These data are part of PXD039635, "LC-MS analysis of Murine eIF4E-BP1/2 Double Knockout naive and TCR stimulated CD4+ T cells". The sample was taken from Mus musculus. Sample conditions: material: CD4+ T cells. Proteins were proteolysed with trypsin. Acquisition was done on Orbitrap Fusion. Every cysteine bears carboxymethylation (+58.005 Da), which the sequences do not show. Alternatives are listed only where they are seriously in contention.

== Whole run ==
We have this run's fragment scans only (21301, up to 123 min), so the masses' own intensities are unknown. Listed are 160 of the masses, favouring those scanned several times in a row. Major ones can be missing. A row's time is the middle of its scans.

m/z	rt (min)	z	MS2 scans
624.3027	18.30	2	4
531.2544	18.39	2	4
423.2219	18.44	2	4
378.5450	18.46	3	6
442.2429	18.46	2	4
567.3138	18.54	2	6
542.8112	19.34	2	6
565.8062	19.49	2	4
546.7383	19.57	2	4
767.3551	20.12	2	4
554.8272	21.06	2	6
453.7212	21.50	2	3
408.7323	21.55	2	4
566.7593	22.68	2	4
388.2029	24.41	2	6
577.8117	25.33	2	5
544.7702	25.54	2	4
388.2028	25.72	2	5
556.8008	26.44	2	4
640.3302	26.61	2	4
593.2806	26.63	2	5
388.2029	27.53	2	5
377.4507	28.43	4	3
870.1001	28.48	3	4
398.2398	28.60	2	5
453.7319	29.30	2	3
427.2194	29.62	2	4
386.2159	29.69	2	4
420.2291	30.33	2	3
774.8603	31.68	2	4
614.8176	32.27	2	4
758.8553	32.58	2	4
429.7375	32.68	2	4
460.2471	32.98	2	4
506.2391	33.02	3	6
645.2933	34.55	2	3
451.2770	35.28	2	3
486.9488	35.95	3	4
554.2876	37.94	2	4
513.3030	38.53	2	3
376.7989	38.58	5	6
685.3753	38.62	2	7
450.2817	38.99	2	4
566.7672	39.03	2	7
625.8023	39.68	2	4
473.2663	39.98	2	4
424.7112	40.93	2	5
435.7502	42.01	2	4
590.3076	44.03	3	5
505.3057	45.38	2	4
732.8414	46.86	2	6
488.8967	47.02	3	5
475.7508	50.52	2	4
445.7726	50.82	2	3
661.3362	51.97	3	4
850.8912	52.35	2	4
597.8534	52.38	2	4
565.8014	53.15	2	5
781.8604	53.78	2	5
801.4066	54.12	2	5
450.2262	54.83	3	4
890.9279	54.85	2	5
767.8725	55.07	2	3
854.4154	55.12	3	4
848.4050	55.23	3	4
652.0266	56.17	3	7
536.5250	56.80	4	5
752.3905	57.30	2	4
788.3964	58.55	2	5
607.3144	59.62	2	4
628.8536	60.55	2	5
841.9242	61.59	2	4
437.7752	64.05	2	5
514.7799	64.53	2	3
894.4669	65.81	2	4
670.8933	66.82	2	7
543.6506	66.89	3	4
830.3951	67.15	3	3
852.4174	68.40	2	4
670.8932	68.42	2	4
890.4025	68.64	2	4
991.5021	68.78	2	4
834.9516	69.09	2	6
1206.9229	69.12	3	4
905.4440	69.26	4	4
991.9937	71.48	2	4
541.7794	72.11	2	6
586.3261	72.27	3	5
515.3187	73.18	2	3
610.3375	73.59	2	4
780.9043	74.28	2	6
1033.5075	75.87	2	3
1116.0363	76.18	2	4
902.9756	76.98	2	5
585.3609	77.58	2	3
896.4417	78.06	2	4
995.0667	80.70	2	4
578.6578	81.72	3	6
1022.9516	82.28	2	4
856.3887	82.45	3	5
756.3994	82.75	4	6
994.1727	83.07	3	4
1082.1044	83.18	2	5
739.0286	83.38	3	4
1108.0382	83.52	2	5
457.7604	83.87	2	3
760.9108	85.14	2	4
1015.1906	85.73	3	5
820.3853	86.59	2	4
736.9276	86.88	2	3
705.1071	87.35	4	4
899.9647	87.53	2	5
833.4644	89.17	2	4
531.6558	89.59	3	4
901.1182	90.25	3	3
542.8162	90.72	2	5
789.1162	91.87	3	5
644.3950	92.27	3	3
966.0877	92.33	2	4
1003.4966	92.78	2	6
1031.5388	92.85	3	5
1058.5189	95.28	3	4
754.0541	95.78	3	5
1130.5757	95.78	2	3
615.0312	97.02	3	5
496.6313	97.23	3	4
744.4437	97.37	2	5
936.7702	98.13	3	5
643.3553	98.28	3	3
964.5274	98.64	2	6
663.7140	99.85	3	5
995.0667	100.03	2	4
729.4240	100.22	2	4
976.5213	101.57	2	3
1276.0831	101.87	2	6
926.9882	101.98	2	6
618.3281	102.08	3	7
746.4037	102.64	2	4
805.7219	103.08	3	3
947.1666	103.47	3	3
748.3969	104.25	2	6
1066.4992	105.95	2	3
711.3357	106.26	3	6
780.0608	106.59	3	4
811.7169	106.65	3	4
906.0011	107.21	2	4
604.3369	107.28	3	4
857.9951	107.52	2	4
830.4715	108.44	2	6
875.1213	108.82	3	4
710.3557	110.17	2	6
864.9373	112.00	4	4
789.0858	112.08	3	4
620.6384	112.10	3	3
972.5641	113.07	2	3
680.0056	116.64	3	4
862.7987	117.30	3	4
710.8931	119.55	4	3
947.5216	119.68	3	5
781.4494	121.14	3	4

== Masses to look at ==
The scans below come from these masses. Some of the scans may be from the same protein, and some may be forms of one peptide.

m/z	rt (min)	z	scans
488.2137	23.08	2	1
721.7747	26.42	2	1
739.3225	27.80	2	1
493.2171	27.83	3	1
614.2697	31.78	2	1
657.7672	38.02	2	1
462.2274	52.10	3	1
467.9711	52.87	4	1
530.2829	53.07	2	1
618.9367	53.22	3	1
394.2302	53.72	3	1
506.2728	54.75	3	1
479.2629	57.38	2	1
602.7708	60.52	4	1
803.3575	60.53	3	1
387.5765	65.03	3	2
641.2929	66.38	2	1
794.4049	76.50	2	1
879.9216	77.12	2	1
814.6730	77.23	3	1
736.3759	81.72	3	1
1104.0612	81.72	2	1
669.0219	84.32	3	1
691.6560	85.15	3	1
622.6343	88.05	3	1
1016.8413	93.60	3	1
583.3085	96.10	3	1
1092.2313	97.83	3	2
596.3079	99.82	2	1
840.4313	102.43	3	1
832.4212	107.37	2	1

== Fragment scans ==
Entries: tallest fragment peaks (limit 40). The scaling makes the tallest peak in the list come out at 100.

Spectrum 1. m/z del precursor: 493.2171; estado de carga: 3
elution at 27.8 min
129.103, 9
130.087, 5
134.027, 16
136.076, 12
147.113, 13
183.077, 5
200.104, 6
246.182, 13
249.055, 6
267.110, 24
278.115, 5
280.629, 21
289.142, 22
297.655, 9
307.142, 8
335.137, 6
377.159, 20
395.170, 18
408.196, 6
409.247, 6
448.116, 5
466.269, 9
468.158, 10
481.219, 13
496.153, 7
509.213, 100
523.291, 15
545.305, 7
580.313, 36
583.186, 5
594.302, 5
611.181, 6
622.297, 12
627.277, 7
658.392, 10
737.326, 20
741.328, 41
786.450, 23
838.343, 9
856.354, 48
Proposed peptides: {"HEQNIDCGGGYVK": "confident"}
Protein: Calreticulin (Calr, P14211)
Interpreted peaks:
mz,ion
129.103,y1-H2O
130.087,y1-NH3
136.076,Y immonium
147.113,y1
246.182,y2
267.110,b2
278.115,int. GGY
335.137,int. GGGY
377.159,b3-H2O
395.170,b3
409.247,y3
466.269,y4
481.219,a4
509.213,b4
523.291,y5
580.313,y6
594.302,a5
622.297,b5
737.326,b6
741.328,y7
838.343,y8-H2O
856.354,y8

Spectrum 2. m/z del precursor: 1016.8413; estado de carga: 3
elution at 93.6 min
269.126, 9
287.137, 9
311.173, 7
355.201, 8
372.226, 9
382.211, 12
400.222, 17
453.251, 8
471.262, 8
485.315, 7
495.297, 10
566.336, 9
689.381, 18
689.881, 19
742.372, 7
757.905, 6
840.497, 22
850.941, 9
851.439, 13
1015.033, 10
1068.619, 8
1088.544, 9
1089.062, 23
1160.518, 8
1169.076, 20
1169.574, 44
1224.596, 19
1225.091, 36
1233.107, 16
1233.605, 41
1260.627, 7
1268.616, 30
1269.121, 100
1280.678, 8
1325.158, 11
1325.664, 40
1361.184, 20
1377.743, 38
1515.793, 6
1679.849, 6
Proposed peptides: {"LGGTALAQCFSQLGEHPPDLDLPENLVR": "fairly confident"}
Protein: Phosphoribosylformylglycinamidine synthase (Pfas, Q5SUR0)
Interpreted peaks:
mz,ion
287.137,int. GGTA
311.173,b4-H2O
355.201,y6-H2O^2
372.226,a5
382.211,b5-H2O
400.222,b5
495.297,b6-H2O
566.336,b7-H2O
689.381,y12^2
689.881,y12^2 iso1
757.905,y13^2
840.497,y7
850.941,y15^2
851.439,y15^2 iso1
1015.033,y18^2
1068.619,y9
1088.544,y19^2
1169.076,y20^2
1169.574,y20^2 iso1
1224.596,y21-NH3^2
1225.091,y21-NH3^2 iso1
1233.107,y21^2
1233.605,y21^2 iso1
1268.616,y22^2
1280.678,y11
1325.158,y23^2
1377.743,y12

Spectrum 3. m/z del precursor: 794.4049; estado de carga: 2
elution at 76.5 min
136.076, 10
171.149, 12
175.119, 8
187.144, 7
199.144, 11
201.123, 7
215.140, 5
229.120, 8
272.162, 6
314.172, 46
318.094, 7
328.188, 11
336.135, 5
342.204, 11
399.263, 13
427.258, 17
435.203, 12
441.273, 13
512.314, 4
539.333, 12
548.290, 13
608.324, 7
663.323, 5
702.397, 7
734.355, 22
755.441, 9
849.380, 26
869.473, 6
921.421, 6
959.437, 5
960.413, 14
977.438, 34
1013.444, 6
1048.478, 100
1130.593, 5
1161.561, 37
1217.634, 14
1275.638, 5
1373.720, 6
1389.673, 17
Proposed peptides: {"VVDLLAQDADIVCR": "confident"}
Protein: Adenylosuccinate synthetase isozyme 2 (Adss2, P46664)
Interpreted peaks:
mz,ion
171.149,a2
175.119,y1
199.144,b2
201.123,int. DL-CO
229.120,int. DL
314.172,b3
328.188,int. VDL
336.135,y2
342.204,int. DLL
399.263,a4
427.258,b4
435.203,y3
441.273,int. VDLL
548.290,y4
734.355,y6
849.380,y7
959.437,y8-H2O
960.413,y8-NH3
977.438,y8
1048.478,y9
1161.561,y10
1389.673,y12

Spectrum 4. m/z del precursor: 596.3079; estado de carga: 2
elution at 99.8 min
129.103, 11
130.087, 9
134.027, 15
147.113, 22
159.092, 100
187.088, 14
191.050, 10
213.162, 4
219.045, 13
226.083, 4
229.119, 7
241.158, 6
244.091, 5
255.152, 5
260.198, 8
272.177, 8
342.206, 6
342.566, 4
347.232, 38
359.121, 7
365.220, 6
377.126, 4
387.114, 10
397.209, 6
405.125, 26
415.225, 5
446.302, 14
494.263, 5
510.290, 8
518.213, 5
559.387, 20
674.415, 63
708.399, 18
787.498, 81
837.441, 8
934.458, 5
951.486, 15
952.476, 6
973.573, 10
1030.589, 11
Proposed peptides: {"CGWLDLVSLK": "confident"}
Protein: Adenylosuccinate synthetase isozyme 2 (Adss2, P46664)
Interpreted peaks:
mz,ion
129.103,y1-H2O
130.087,y1-NH3
134.027,a1
147.113,y1
159.092,W immonium
191.050,a2
213.162,int. LV
219.045,b2
229.119,int. LD
260.198,y2
342.206,int. LDL
347.232,y3
377.126,a3
387.114,b3-H2O
405.125,b3
415.225,int. DLVS
446.302,y4
518.213,b4
559.387,y5
674.415,y6
787.498,y7
973.573,y8
1030.589,y9

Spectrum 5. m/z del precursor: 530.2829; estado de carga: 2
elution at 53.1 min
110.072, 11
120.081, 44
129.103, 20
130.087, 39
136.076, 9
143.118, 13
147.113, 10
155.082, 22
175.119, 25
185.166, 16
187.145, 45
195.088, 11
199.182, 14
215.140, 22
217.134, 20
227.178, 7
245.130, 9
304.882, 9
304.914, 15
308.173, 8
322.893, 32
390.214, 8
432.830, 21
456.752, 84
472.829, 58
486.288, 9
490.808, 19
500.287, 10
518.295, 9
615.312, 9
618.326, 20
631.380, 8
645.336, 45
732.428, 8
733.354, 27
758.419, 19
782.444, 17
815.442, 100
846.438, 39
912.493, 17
Proposed peptides: {"FPGINENLR": "confident"}
Protein: Dedicator of cytokinesis protein 8 (Dock8, Q8C147)
Interpreted peaks:
mz,ion
120.081,F immonium
175.119,y1
217.134,a2
245.130,b2
456.752,y8^2
645.336,y5
758.419,y6
815.442,y7
912.493,y8
Further peaks fit a co-eluting peptide: TLLDIDNTR (2+, m/z 530.79): b2 215.140, y3 390.214, y5 618.326, y6 733.354, y7 846.438

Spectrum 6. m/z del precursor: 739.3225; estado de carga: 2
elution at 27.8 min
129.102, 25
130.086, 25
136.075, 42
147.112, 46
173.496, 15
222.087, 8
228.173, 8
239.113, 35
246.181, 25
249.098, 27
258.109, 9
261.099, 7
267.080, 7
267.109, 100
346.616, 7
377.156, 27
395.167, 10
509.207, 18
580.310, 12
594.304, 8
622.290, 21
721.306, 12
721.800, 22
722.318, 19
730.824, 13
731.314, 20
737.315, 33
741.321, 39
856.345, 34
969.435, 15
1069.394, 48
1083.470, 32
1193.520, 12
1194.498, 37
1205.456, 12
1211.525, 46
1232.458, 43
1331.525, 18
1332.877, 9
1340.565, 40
The same neutral mass as scan 1, in a different charge state and at about the same time. Shared peaks include that scan's b4, b5, b6, y1, y2, y6, y7 and y8.
Proposed peptides: {"HEQNIDCGGGYVK": "confident"}
Protein: Calreticulin (Calr, P14211)
Interpreted peaks:
mz,ion
129.102,y1-H2O
130.086,y1-NH3
136.075,Y immonium
147.112,y1
239.113,a2
246.181,y2
249.098,b2-H2O
258.109,int. EQ
267.109,b2
377.156,b3-H2O
395.167,b3
509.207,b4
580.310,y6
622.290,b5
737.315,b6
741.321,y7
856.345,y8
969.435,y9
1069.394,b10
1083.470,y10
1193.520,y11-H2O
1194.498,y11-NH3
1211.525,y11
1232.458,b11
1331.525,b12
1340.565,y12

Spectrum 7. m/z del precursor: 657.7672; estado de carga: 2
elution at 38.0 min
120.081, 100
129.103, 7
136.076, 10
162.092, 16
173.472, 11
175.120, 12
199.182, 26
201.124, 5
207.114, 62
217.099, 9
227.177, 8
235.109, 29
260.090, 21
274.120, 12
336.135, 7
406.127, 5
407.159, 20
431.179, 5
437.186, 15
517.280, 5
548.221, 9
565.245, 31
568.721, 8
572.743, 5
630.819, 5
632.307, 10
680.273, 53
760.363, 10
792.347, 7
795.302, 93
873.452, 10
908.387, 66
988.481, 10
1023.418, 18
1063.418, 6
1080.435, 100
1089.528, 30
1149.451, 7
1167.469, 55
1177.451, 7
Proposed peptides: {"FSGDLDDQTCR": "confident"}
Protein: Lupus La protein homolog (Ssb, P32067)
Interpreted peaks:
mz,ion
120.081,F immonium
175.120,y1
207.114,a2
217.099,b2-H2O
235.109,b2
260.090,int. SGD
274.120,b3-H2O
336.135,y2
407.159,b4
437.186,y3
548.221,y4-NH3
565.245,y4
680.273,y5
795.302,y6
908.387,y7
1023.418,y8
1063.418,y9-NH3
1080.435,y9
1149.451,y10-H2O
1167.469,y10
Further peaks fit a co-eluting peptide: LITDLQDQNQK (2+, m/z 658.35): b2 227.177, y4 517.280, y5 632.307, y6 760.363, y7 873.452, y8 988.481, y9 1089.528

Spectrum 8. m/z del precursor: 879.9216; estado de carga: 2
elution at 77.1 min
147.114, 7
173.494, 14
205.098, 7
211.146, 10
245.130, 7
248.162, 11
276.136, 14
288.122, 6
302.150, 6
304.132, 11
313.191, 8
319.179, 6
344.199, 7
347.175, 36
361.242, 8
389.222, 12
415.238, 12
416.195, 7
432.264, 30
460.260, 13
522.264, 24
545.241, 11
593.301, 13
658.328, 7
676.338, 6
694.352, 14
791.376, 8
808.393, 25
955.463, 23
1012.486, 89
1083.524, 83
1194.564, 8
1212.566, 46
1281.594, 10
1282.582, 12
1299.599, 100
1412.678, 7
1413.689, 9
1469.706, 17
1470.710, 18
Proposed peptides: {"AAFGLSEAGFNTACLTK": "confident"}
Protein: Succinate dehydrogenase [ubiquinone] flavoprotein subunit, mitochondrial (Sdha, Q8K2B3)
Interpreted peaks:
mz,ion
147.114,y1
205.098,int. FG
248.162,y2
276.136,int. AFG
288.122,int. SEA
319.179,a4
347.175,b4
389.222,int. AFGL
432.264,a5
460.260,b5
522.264,y4
593.301,y5
658.328,b7-H2O
676.338,b7
694.352,y6
808.393,y7
955.463,y8
1012.486,y9
1083.524,y10
1194.564,y11-H2O
1212.566,y11
1281.594,y12-H2O
1282.582,y12-NH3
1299.599,y12
1412.678,y13
1413.689,y13 iso1
1469.706,y14
1470.710,y14 iso1

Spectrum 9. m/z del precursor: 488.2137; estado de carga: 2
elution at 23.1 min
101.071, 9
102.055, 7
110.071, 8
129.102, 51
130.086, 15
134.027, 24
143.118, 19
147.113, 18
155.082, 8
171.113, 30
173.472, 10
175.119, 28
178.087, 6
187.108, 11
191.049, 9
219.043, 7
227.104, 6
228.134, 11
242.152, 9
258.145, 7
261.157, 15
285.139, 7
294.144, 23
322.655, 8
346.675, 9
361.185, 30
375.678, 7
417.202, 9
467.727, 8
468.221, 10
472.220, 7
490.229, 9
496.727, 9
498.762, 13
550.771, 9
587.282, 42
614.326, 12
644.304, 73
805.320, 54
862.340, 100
Proposed peptides: {"LGCGPEGER": "confident"}
Protein: Protein kinase C beta type (Prkcb, P68404) (or a close relative)
Interpreted peaks:
mz,ion
102.055,E immonium
143.118,a2
155.082,int. GP
171.113,b2
175.119,y1
191.049,int. GC-CO
219.043,int. GC
227.104,int. PE
285.139,y5-H2O^2
294.144,y5^2
322.655,y6^2
361.185,y3
472.220,y4-H2O
490.229,y4
587.282,y5
644.304,y6
805.320,y7
862.340,y8

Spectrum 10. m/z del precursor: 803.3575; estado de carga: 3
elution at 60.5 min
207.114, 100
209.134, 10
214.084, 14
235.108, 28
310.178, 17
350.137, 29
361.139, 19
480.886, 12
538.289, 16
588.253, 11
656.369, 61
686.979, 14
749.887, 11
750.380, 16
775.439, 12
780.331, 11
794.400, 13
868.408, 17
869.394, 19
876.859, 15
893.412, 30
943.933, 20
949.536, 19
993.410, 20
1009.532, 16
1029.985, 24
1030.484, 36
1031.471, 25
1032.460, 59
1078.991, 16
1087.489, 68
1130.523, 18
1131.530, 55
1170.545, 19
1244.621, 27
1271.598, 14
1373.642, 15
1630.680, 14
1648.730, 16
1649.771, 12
Proposed peptides: {"AYDATTHFETTCDDIKDIYK": "confident"}
Protein: Rab GDP dissociation inhibitor beta (Gdi2, Q61598)
Interpreted peaks:
mz,ion
207.114,a2
235.108,b2
310.178,y2
350.137,b3
538.289,y4
893.412,y14^2
943.933,y15^2
993.410,b17^2
1009.532,y8
1029.985,y17^2
1030.484,y17^2 iso1
1078.991,y18-NH3^2
1087.489,y18^2
1170.545,y9
1271.598,y10
1648.730,y13

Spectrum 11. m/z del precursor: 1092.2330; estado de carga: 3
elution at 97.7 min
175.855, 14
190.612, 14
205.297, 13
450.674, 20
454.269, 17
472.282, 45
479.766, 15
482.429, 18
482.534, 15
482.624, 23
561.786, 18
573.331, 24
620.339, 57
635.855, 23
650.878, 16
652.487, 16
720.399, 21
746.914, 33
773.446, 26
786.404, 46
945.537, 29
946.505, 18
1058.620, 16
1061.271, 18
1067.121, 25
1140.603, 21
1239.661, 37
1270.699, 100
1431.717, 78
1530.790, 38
Proposed peptides: {"VGTETVQAPGSLVISAYAVCPDITATVTPDLK": "fairly confident"}
Protein: Phosphoribosylformylglycinamidine synthase (Pfas, Q5SUR0)
Interpreted peaks:
mz,ion
454.269,y4-H2O
472.282,y4
573.331,y5
635.855,y12^2
773.446,y7
786.404,b8
945.537,y9
1058.620,y10
1140.603,b12
1239.661,b13
1270.699,y12
1431.717,y13
1530.790,y14

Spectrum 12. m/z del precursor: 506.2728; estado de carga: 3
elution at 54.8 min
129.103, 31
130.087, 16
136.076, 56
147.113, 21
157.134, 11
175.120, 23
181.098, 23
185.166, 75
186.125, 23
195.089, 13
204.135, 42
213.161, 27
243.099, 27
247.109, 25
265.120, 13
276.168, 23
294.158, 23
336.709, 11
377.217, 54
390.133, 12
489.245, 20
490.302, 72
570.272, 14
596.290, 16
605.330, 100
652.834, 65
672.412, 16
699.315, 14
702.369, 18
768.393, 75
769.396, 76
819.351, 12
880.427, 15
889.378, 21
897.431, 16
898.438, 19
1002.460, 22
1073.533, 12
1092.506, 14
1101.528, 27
Proposed peptides: {"IVLVDDRECLVGK": "confident"}
Protein: Phosphoribosylformylglycinamidine synthase (Pfas, Q5SUR0)
Interpreted peaks:
mz,ion
129.103,y1-H2O
130.087,y1-NH3
147.113,y1
185.166,a2
186.125,y2-H2O
204.135,y2
213.161,b2
489.245,y8^2
596.290,y10^2
652.834,y11^2
702.369,y12^2
1073.533,a9
1092.506,y9
1101.528,b9

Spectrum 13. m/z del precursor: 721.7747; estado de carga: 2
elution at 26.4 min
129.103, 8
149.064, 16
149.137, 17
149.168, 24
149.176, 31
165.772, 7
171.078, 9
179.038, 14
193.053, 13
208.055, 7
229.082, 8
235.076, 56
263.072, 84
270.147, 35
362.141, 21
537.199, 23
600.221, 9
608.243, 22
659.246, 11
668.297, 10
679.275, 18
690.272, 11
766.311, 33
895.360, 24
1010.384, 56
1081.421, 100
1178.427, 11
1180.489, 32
Proposed peptides: {"TCVADESAANCDK": "confident"}
Protein: Albumin (Alb, P07724)
Interpreted peaks:
mz,ion
129.103,y1-H2O
235.076,a2
263.072,b2
362.141,b3
537.199,y4
608.243,y5
659.246,b6-H2O
679.275,y6
766.311,y7
895.360,y8
1010.384,y9
1081.421,y10
1180.489,y11

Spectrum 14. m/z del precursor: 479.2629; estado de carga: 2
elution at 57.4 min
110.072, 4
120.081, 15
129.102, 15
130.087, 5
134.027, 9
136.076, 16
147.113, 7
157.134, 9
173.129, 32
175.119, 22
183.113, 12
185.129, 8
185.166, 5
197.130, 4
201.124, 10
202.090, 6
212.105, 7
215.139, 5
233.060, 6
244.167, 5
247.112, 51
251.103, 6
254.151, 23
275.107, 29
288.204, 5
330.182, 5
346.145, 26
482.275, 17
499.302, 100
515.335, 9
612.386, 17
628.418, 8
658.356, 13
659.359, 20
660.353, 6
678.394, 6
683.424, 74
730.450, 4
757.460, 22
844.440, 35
Proposed peptides: {"LCAIPNLR": "confident"}
Protein: Albumin (Alb, P07724)
Interpreted peaks:
mz,ion
157.134,int. AI-CO
175.119,y1
185.129,int. AI
212.105,int. PN
233.060,int. CA
247.112,a2
275.107,b2
288.204,y2
346.145,b3
482.275,y4-NH3
499.302,y4
612.386,y5
683.424,y6
844.440,y7

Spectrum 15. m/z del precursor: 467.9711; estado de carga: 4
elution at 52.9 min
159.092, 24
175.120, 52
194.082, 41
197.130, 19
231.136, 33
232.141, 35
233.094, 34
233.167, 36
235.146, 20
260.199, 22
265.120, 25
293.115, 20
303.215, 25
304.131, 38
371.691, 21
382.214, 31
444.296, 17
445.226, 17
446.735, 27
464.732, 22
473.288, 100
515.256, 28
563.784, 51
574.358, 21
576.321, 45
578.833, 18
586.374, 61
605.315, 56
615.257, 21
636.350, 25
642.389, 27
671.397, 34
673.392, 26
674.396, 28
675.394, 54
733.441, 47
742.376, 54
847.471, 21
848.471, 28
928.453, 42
Proposed peptides: {"ERCPACFVGTITGDKR": "fairly confident"}
Protein: Phosphoribosylformylglycinamidine synthase (Pfas, Q5SUR0)
Interpreted peaks:
mz,ion
159.092,y4^3
175.120,y1
303.215,y2
576.321,y5
615.257,b5
847.471,y8

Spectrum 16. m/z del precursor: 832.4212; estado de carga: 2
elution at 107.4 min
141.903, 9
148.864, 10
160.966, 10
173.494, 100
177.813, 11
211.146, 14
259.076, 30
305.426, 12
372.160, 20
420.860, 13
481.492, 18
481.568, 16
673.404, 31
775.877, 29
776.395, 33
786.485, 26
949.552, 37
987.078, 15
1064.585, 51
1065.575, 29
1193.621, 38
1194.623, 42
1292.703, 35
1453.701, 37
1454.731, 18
Proposed peptides: {"LPCVEDYLSAILNR": "confident"}
Protein: Albumin (Alb, P07724)
Interpreted peaks:
mz,ion
211.146,b2
259.076,int. PC
372.160,b3
673.404,y6
775.877,y13^2
786.485,y7
949.552,y8
1064.585,y9
1193.621,y10
1194.623,y10 iso1
1292.703,y11
1453.701,y12

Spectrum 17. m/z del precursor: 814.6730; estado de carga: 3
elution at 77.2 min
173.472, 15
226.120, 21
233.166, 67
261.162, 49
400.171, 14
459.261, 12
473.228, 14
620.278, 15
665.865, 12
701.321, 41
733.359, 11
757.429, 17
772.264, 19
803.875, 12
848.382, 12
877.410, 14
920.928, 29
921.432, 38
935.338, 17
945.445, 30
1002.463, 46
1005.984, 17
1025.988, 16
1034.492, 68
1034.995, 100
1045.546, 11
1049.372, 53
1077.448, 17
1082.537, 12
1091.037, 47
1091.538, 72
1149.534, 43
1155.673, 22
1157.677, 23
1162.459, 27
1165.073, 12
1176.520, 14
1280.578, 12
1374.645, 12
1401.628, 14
Proposed peptides: {"DMHGDSEYNIMFGPDICGPGTK": "confident"}
Protein: Calreticulin (Calr, P14211)
Interpreted peaks:
mz,ion
459.261,y5
473.228,y9^2
620.278,y6
733.359,y7
772.264,b7
848.382,y8
935.338,b8
945.445,y9
1002.463,y10
1049.372,b9
1149.534,y11
1162.459,b10
1280.578,y12

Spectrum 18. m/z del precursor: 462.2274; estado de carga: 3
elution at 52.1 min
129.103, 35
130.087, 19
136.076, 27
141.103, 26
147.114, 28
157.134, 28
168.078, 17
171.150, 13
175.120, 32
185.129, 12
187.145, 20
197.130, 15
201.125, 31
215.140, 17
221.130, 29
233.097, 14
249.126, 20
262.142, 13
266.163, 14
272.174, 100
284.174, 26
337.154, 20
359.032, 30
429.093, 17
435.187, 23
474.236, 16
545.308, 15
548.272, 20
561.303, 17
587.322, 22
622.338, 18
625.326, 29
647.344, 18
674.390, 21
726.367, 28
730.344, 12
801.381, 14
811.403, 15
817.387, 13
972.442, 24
Proposed peptides: {"IADLGNACWVHK": "confident"}
Protein: SRSF protein kinase 1 (Srpk1, O70551) (or a close relative)
Interpreted peaks:
mz,ion
129.103,y1-H2O
130.087,y1-NH3
147.114,y1
157.134,a2
185.129,b2
266.163,y2-H2O
284.174,y2
730.344,y5
801.381,y6
972.442,y8

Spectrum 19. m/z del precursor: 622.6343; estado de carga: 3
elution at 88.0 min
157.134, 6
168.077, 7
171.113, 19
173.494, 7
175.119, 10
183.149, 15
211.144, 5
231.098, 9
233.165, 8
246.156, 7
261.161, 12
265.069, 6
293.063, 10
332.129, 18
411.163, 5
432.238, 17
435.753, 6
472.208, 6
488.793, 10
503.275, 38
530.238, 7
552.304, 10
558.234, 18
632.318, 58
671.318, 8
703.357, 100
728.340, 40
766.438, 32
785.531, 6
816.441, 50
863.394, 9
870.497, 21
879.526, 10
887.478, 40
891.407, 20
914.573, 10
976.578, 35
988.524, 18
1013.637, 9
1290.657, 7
Proposed peptides: {"AVCMLSNTTAIAEAWAR": "confident"}
Protein: Tubulin alpha-1A chain (Tuba1a, P68369) (or a close relative)
Interpreted peaks:
mz,ion
171.113,b2
175.119,y1
246.156,y2
265.069,int. CM-CO
293.063,int. CM
332.129,b3
432.238,y3
503.275,y4
632.318,y5
703.357,y6
816.441,y7
887.478,y8
988.524,y9
1290.657,y12

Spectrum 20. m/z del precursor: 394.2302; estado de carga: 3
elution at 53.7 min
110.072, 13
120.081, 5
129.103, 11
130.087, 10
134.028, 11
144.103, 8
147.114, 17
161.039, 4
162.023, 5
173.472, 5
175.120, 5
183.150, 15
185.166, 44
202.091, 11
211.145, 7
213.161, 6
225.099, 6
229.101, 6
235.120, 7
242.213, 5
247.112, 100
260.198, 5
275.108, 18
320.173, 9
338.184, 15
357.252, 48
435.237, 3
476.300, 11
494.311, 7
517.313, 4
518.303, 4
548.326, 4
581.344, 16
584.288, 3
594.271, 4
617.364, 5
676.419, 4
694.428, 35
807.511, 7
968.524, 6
Proposed peptides: {"VICILSHPIK": "confident"}
Protein: Rab GDP dissociation inhibitor beta (Gdi2, Q61598)
Interpreted peaks:
mz,ion
110.072,H immonium
129.103,y1-H2O
130.087,y1-NH3
147.114,y1
183.150,int. PI-CO
185.166,a2
211.145,int. PI
213.161,b2
225.099,int. SH
235.120,int. HP
247.112,int. IC-CO
260.198,y2
275.108,int. IC
320.173,int. LSH-H2O
338.184,int. LSH
357.252,y3
435.237,int. LSHP
476.300,y4-H2O
494.311,y4
581.344,y5
676.419,y6-H2O
694.428,y6
807.511,y7
968.524,y8

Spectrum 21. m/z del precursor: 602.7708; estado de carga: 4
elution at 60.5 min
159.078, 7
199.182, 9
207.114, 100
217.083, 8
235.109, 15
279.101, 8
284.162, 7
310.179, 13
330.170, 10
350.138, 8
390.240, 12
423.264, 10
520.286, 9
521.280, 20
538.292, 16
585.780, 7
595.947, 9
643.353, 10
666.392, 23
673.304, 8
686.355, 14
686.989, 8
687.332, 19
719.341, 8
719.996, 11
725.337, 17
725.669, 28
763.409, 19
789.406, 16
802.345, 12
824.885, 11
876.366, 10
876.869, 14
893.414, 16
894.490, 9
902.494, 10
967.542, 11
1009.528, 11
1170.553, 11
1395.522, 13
Same neutral mass as scan 10, at another charge and at about the same time. Recurring here: that scan's b2, b3, y2, y4, y8, y9 and y14^2.
Proposed peptides: {"AYDATTHFETTCDDIKDIYK": "confident"}
Protein: Rab GDP dissociation inhibitor beta (Gdi2, Q61598)
Interpreted peaks:
mz,ion
207.114,a2
235.109,b2
279.101,int. YD
310.179,y2
350.138,b3
390.240,y6^2
423.264,y3
520.286,y4-H2O
538.292,y4
585.780,y9^2
595.947,y14^3
666.392,y5
686.989,y17^3
725.337,y18^3
725.669,y18^3 iso1
824.885,y13^2
893.414,y14^2
894.490,y7
1009.528,y8
1170.553,y9

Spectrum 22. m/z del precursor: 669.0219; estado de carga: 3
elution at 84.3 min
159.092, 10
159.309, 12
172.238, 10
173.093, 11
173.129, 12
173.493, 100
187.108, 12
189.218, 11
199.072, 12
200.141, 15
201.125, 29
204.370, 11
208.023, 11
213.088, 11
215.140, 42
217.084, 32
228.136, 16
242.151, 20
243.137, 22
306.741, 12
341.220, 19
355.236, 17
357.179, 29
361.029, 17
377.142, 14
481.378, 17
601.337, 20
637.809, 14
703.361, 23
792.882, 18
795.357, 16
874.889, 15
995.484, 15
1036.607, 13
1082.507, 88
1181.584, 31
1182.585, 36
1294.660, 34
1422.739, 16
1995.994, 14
Proposed peptides: {"LENLLQLVSAEDFEKEK": "fairly confident"}
Protein: Dedicator of cytokinesis protein 8 (Dock8, Q8C147)
Interpreted peaks:
mz,ion
215.140,a2
243.137,b2
341.220,int. NLL
355.236,int. LLQ
357.179,b3
703.361,y12-NH3^2
995.484,y8
1082.507,y9
1181.584,y10
1182.585,y10 iso1
1294.660,y11
1422.739,y12

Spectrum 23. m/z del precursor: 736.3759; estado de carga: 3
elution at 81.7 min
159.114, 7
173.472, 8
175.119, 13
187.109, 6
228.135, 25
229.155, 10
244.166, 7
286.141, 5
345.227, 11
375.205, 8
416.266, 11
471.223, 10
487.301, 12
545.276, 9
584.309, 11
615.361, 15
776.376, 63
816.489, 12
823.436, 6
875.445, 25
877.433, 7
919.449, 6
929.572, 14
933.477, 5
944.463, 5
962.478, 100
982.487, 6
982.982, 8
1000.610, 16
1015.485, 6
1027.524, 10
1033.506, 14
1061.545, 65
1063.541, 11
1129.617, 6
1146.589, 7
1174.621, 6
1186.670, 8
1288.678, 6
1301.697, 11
Proposed peptides: {"LNFSTPASTNIVSVCQAAGLR": "confident"}
Protein: Phosphoribosylformylglycinamidine synthase (Pfas, Q5SUR0)
Interpreted peaks:
mz,ion
159.114,int. VS-CO
175.119,y1
187.109,int. VS
228.135,b2
286.141,int. STP
345.227,y3
375.205,b3
416.266,y4
471.223,int. PASTN
487.301,y5
545.276,b5-H2O
584.309,int. PASTNI
615.361,y6
776.376,y7
875.445,y8
919.449,b9
944.463,y9-H2O
962.478,y9
1015.485,b10-H2O
1033.506,b10
1061.545,y10
1146.589,b11
1174.621,y11
1288.678,y12

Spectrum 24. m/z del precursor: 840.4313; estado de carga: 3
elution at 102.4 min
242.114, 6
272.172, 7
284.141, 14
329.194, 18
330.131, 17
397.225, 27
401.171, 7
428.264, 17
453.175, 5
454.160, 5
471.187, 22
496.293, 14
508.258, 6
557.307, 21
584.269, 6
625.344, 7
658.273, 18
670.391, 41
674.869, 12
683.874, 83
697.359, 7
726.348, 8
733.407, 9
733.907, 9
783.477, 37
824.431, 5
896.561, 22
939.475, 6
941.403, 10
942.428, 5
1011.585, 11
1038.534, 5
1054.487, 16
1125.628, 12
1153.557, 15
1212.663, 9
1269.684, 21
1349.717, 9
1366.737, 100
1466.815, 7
Proposed peptides: {"DDVAQEPWLVPGSNDLLLEVGPR": "confident"}
Protein: Phosphoribosylformylglycinamidine synthase (Pfas, Q5SUR0)
Interpreted peaks:
mz,ion
242.114,int. PGS
272.172,y2
284.141,int. PW
329.194,y3
330.131,b3
397.225,int. PWL
401.171,b4
428.264,y4
471.187,int. PGSND
496.293,int. PWLV
557.307,y5
584.269,int. PGSNDL
658.273,b6
670.391,y6
674.869,y13-H2O^2
683.874,y13^2
733.407,y14^2
733.907,y14^2 iso1
783.477,y7
896.561,y8
941.403,b8
1011.585,y9
1054.487,b9
1125.628,y10
1153.557,b10
1212.663,y11
1269.684,y12
1349.717,y13-NH3
1366.737,y13

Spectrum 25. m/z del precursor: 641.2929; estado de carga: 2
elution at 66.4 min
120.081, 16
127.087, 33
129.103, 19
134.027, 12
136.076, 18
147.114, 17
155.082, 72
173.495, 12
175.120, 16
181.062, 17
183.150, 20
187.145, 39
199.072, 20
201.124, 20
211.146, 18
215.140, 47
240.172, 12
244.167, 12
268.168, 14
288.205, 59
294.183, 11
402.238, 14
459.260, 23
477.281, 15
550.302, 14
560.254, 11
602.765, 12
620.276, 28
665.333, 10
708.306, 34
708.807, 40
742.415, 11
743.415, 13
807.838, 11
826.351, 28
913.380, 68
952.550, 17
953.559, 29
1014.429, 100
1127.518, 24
Proposed peptides: {"GPLTSCDFDLR": "confident"}
Protein: Dedicator of cytokinesis protein 8 (Dock8, Q8C147)
Interpreted peaks:
mz,ion
120.081,F immonium
127.087,a2
155.082,b2
175.120,y1
183.150,int. PL-CO
187.145,int. LT-CO
211.146,int. PL
215.140,int. LT
240.172,a3
268.168,b3
288.205,y2
550.302,y4
665.333,y5
826.351,y6
913.380,y7
1014.429,y8
1127.518,y9

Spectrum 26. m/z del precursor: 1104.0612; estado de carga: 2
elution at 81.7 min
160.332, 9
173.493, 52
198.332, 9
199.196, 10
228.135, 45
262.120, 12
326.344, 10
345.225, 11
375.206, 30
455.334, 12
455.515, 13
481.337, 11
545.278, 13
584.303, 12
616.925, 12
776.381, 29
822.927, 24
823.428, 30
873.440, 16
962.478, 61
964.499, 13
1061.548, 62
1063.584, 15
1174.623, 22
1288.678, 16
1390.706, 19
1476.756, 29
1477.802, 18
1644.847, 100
Same neutral mass as scan 23, in a different charge state and at about the same time. Recurring here: that scan's b2, b3, y3, y7, y9, y10, y11 and y12.
Proposed peptides: {"LNFSTPASTNIVSVCQAAGLR": "confident"}
Protein: Phosphoribosylformylglycinamidine synthase (Pfas, Q5SUR0)
Interpreted peaks:
mz,ion
228.135,b2
262.120,int. NF
345.225,y3
375.206,b3
545.278,b5-H2O
584.303,int. PASTNI
776.381,y7
822.927,y16^2
823.428,y16^2 iso1
962.478,y9
1061.548,y10
1174.623,y11
1288.678,y12
1476.756,y14
1644.847,y16

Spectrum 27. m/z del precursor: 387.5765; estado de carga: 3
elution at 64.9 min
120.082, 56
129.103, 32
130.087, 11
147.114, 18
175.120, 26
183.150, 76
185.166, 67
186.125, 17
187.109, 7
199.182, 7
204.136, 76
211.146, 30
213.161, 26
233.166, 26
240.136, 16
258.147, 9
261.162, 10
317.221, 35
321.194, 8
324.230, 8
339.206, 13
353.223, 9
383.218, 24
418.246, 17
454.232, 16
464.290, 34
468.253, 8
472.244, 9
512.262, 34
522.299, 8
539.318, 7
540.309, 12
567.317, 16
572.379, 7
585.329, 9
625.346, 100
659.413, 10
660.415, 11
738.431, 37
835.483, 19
Proposed peptides: {"LVIPILEAHR": "confident"}
Protein: Dedicator of cytokinesis protein 8 (Dock8, Q8C147)
Interpreted peaks:
mz,ion
175.120,y1
185.166,a2
213.161,b2
324.230,int. IPI
383.218,y3
418.246,y7^2
512.262,y4
625.346,y5
738.431,y6
835.483,y7

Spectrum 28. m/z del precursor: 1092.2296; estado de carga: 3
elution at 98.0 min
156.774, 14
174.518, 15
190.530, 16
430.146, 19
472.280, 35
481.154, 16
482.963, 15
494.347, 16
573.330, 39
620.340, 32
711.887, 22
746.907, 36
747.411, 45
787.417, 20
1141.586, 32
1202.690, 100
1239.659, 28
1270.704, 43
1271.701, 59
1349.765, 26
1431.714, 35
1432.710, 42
The same precursor as scan 11 and at about the same time. The peaks in common include scan 11's b13, y4, y5, y12 and y13.
Proposed peptides: {"VGTETVQAPGSLVISAYAVCPDITATVTPDLK": "tentative"}
Protein: Phosphoribosylformylglycinamidine synthase (Pfas, Q5SUR0), if the peptide is right
Interpreted peaks:
mz,ion
472.280,y4
573.330,y5
1239.659,b13
1270.704,y12
1271.701,y12 iso1
1431.714,y13
1432.710,y13 iso1

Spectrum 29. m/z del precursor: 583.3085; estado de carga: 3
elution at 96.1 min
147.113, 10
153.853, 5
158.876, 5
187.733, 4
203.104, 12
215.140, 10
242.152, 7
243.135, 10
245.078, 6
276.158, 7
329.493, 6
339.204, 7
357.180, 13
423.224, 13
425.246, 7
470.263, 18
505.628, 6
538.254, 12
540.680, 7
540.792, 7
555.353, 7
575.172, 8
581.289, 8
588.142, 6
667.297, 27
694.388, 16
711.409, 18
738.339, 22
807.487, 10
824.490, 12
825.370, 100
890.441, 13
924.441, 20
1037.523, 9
Relative to scan 22, the neutral mass is about 257.14 Da lighter. Shared peaks include that scan's b2 and b3. Shifted by that mass: that scan's y8 to 738.339 (y6 here), y9 to 825.370 (y7 here), y10 to 924.441 (y8 here), y11 to 1037.523 (y9 here).
Proposed peptides: {"LENLLQLVSAEDFEK": "confident"}
Protein: Dedicator of cytokinesis protein 8 (Dock8, Q8C147)
Interpreted peaks:
mz,ion
147.113,y1
215.140,a2
242.152,int. LQ
243.135,b2
245.078,int. ED
276.158,y2
357.180,b3
423.224,y3
470.263,b4
538.254,y4
667.297,y5
694.388,b6-NH3
711.409,b6
738.339,y6
824.490,b7
825.370,y7
924.441,y8
1037.523,y9

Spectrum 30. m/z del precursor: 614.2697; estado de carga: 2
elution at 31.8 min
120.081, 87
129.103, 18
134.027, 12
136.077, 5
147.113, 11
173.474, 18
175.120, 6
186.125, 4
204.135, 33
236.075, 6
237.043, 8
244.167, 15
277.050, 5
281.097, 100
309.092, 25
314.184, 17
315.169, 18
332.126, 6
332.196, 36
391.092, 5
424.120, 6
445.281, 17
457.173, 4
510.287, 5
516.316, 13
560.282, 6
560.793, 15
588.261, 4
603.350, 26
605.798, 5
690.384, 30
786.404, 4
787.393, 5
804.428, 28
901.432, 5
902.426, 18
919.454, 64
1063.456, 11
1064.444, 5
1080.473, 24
Proposed peptides: {"FCDNSSAIQGK": "confident"}
Protein: Phosphoribosylformylglycinamidine synthase (Pfas, Q5SUR0)
Interpreted peaks:
mz,ion
120.081,F immonium
129.103,y1-H2O
147.113,y1
186.125,y2-H2O
204.135,y2
277.050,int. CD
281.097,a2
309.092,b2
314.184,y3-H2O
315.169,y3-NH3
332.196,y3
391.092,int. CDN
424.120,b3
445.281,y4
516.316,y5
603.350,y6
690.384,y7
787.393,y8-NH3
804.428,y8
901.432,y9-H2O
902.426,y9-NH3
919.454,y9
1063.456,y10-NH3
1080.473,y10

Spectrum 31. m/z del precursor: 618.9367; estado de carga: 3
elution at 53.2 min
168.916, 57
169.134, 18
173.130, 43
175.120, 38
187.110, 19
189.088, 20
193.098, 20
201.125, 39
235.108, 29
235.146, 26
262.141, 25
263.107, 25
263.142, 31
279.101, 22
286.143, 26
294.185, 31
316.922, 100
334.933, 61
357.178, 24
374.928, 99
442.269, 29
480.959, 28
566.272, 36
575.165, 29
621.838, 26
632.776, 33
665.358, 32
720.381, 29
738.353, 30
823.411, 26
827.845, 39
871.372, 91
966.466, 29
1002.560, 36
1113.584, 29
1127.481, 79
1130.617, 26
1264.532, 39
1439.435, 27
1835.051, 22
Proposed peptides: {"ISENFHCDLNSDQFK": "confident"}
Protein: Dedicator of cytokinesis protein 8 (Dock8, Q8C147)
Interpreted peaks:
mz,ion
173.130,a2
201.125,b2
294.185,y2
632.776,y10^2
738.353,y6
827.845,y13^2
871.372,y14^2
966.466,y8
1127.481,y9
1264.532,y10

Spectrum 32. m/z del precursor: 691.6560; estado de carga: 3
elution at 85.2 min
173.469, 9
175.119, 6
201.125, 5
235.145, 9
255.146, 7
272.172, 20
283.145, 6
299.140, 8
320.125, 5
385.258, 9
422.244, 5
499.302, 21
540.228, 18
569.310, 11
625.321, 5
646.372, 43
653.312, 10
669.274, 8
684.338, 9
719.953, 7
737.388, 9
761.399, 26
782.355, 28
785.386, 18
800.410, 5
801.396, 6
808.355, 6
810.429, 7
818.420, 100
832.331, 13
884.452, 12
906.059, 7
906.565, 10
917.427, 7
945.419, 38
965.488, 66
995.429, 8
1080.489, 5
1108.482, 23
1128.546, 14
Proposed peptides: {"ICHQIEYYFGDFNLPR": "confident"}
Protein: Lupus La protein homolog (Ssb, P32067)
Interpreted peaks:
mz,ion
175.119,y1
255.146,y2-NH3
272.172,y2
320.125,int. FGD
385.258,y3
499.302,y4
540.228,b4
646.372,y5
653.312,b5
761.399,y6
782.355,b6
800.410,y7-H2O
801.396,y7-NH3
818.420,y7
917.427,a7
945.419,b7
965.488,y8
1080.489,a8
1108.482,b8
1128.546,y9

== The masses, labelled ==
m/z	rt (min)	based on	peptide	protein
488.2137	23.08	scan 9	LGCGPEGER	Prkcb (or a close relative)
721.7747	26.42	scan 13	TCVADESAANCDK	Alb
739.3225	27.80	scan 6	HEQNIDCGGGYVK	Calr
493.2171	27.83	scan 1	HEQNIDCGGGYVK	Calr
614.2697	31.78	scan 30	FCDNSSAIQGK	Pfas
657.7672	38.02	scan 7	FSGDLDDQTCR	Ssb
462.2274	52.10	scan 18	IADLGNACWVHK	Srpk1 (or a close relative)
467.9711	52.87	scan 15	ERCPACFVGTITGDKR	Pfas
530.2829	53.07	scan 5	FPGINENLR	Dock8
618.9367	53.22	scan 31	ISENFHCDLNSDQFK	Dock8
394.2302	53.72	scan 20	VICILSHPIK	Gdi2
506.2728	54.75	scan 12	IVLVDDRECLVGK	Pfas
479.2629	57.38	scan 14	LCAIPNLR	Alb
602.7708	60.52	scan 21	AYDATTHFETTCDDIKDIYK	Gdi2
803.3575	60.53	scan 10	AYDATTHFETTCDDIKDIYK	Gdi2
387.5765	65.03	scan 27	LVIPILEAHR	Dock8
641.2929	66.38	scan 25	GPLTSCDFDLR	Dock8
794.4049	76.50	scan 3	VVDLLAQDADIVCR	Adss2
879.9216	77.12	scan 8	AAFGLSEAGFNTACLTK	Sdha
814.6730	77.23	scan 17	DMHGDSEYNIMFGPDICGPGTK	Calr
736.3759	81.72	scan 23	LNFSTPASTNIVSVCQAAGLR	Pfas
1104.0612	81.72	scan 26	LNFSTPASTNIVSVCQAAGLR	Pfas
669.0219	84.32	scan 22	LENLLQLVSAEDFEKEK	Dock8
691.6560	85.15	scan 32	ICHQIEYYFGDFNLPR	Ssb
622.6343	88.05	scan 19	AVCMLSNTTAIAEAWAR	Tuba1a (or a close relative)
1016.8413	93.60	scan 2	LGGTALAQCFSQLGEHPPDLDLPENLVR	Pfas
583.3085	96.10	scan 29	LENLLQLVSAEDFEK	Dock8
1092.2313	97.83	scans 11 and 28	VGTETVQAPGSLVISAYAVCPDITATVTPDLK	Pfas
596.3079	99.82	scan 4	CGWLDLVSLK	Adss2
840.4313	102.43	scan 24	DDVAQEPWLVPGSNDLLLEVGPR	Pfas
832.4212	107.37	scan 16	LPCVEDYLSAILNR	Alb

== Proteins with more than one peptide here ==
- Scans 1, 6 and 17: 2 peptides of Calreticulin (Calr, P14211). These scans cover residues 99-111 and 121-142 of its 416 residues.
- Scans 2, 11, 12, 15, 23, 24, 26 and 30: 7 peptides of Phosphoribosylformylglycinamidine synthase (Pfas, Q5SUR0). These scans cover residues 71-114, 269-279, 582-610, 811-842 and 862-889 of its 1337 residues. Scan 28 may belong here too.
- Scans 3 and 4: 2 peptides of Adenylosuccinate synthetase isozyme 2 (Adss2, P46664). These scans cover residues 46-59 and 338-347 of its 456 residues.
- Scans 5, 22, 25, 27, 29 and 31: 6 peptides of Dedicator of cytokinesis protein 8 (Dock8, Q8C147). These scans cover residues 193-203, 211-227, 300-314, 1390-1398 and 1755-1764 of its 2100 residues.
- Scans 7 and 32: 2 peptides of Lupus La protein homolog (Ssb, P32067). These scans cover residues 17-32 and 235-245 of its 415 residues.
- Scans 10, 20 and 21: 2 peptides of Rab GDP dissociation inhibitor beta (Gdi2, Q61598). These scans cover residues 300-309 and 403-422 of its 445 residues.
- Scans 13, 14 and 16: 3 peptides of Albumin (Alb, P07724). These scans cover residues 76-88, 98-105 and 470-483 of its 608 residues.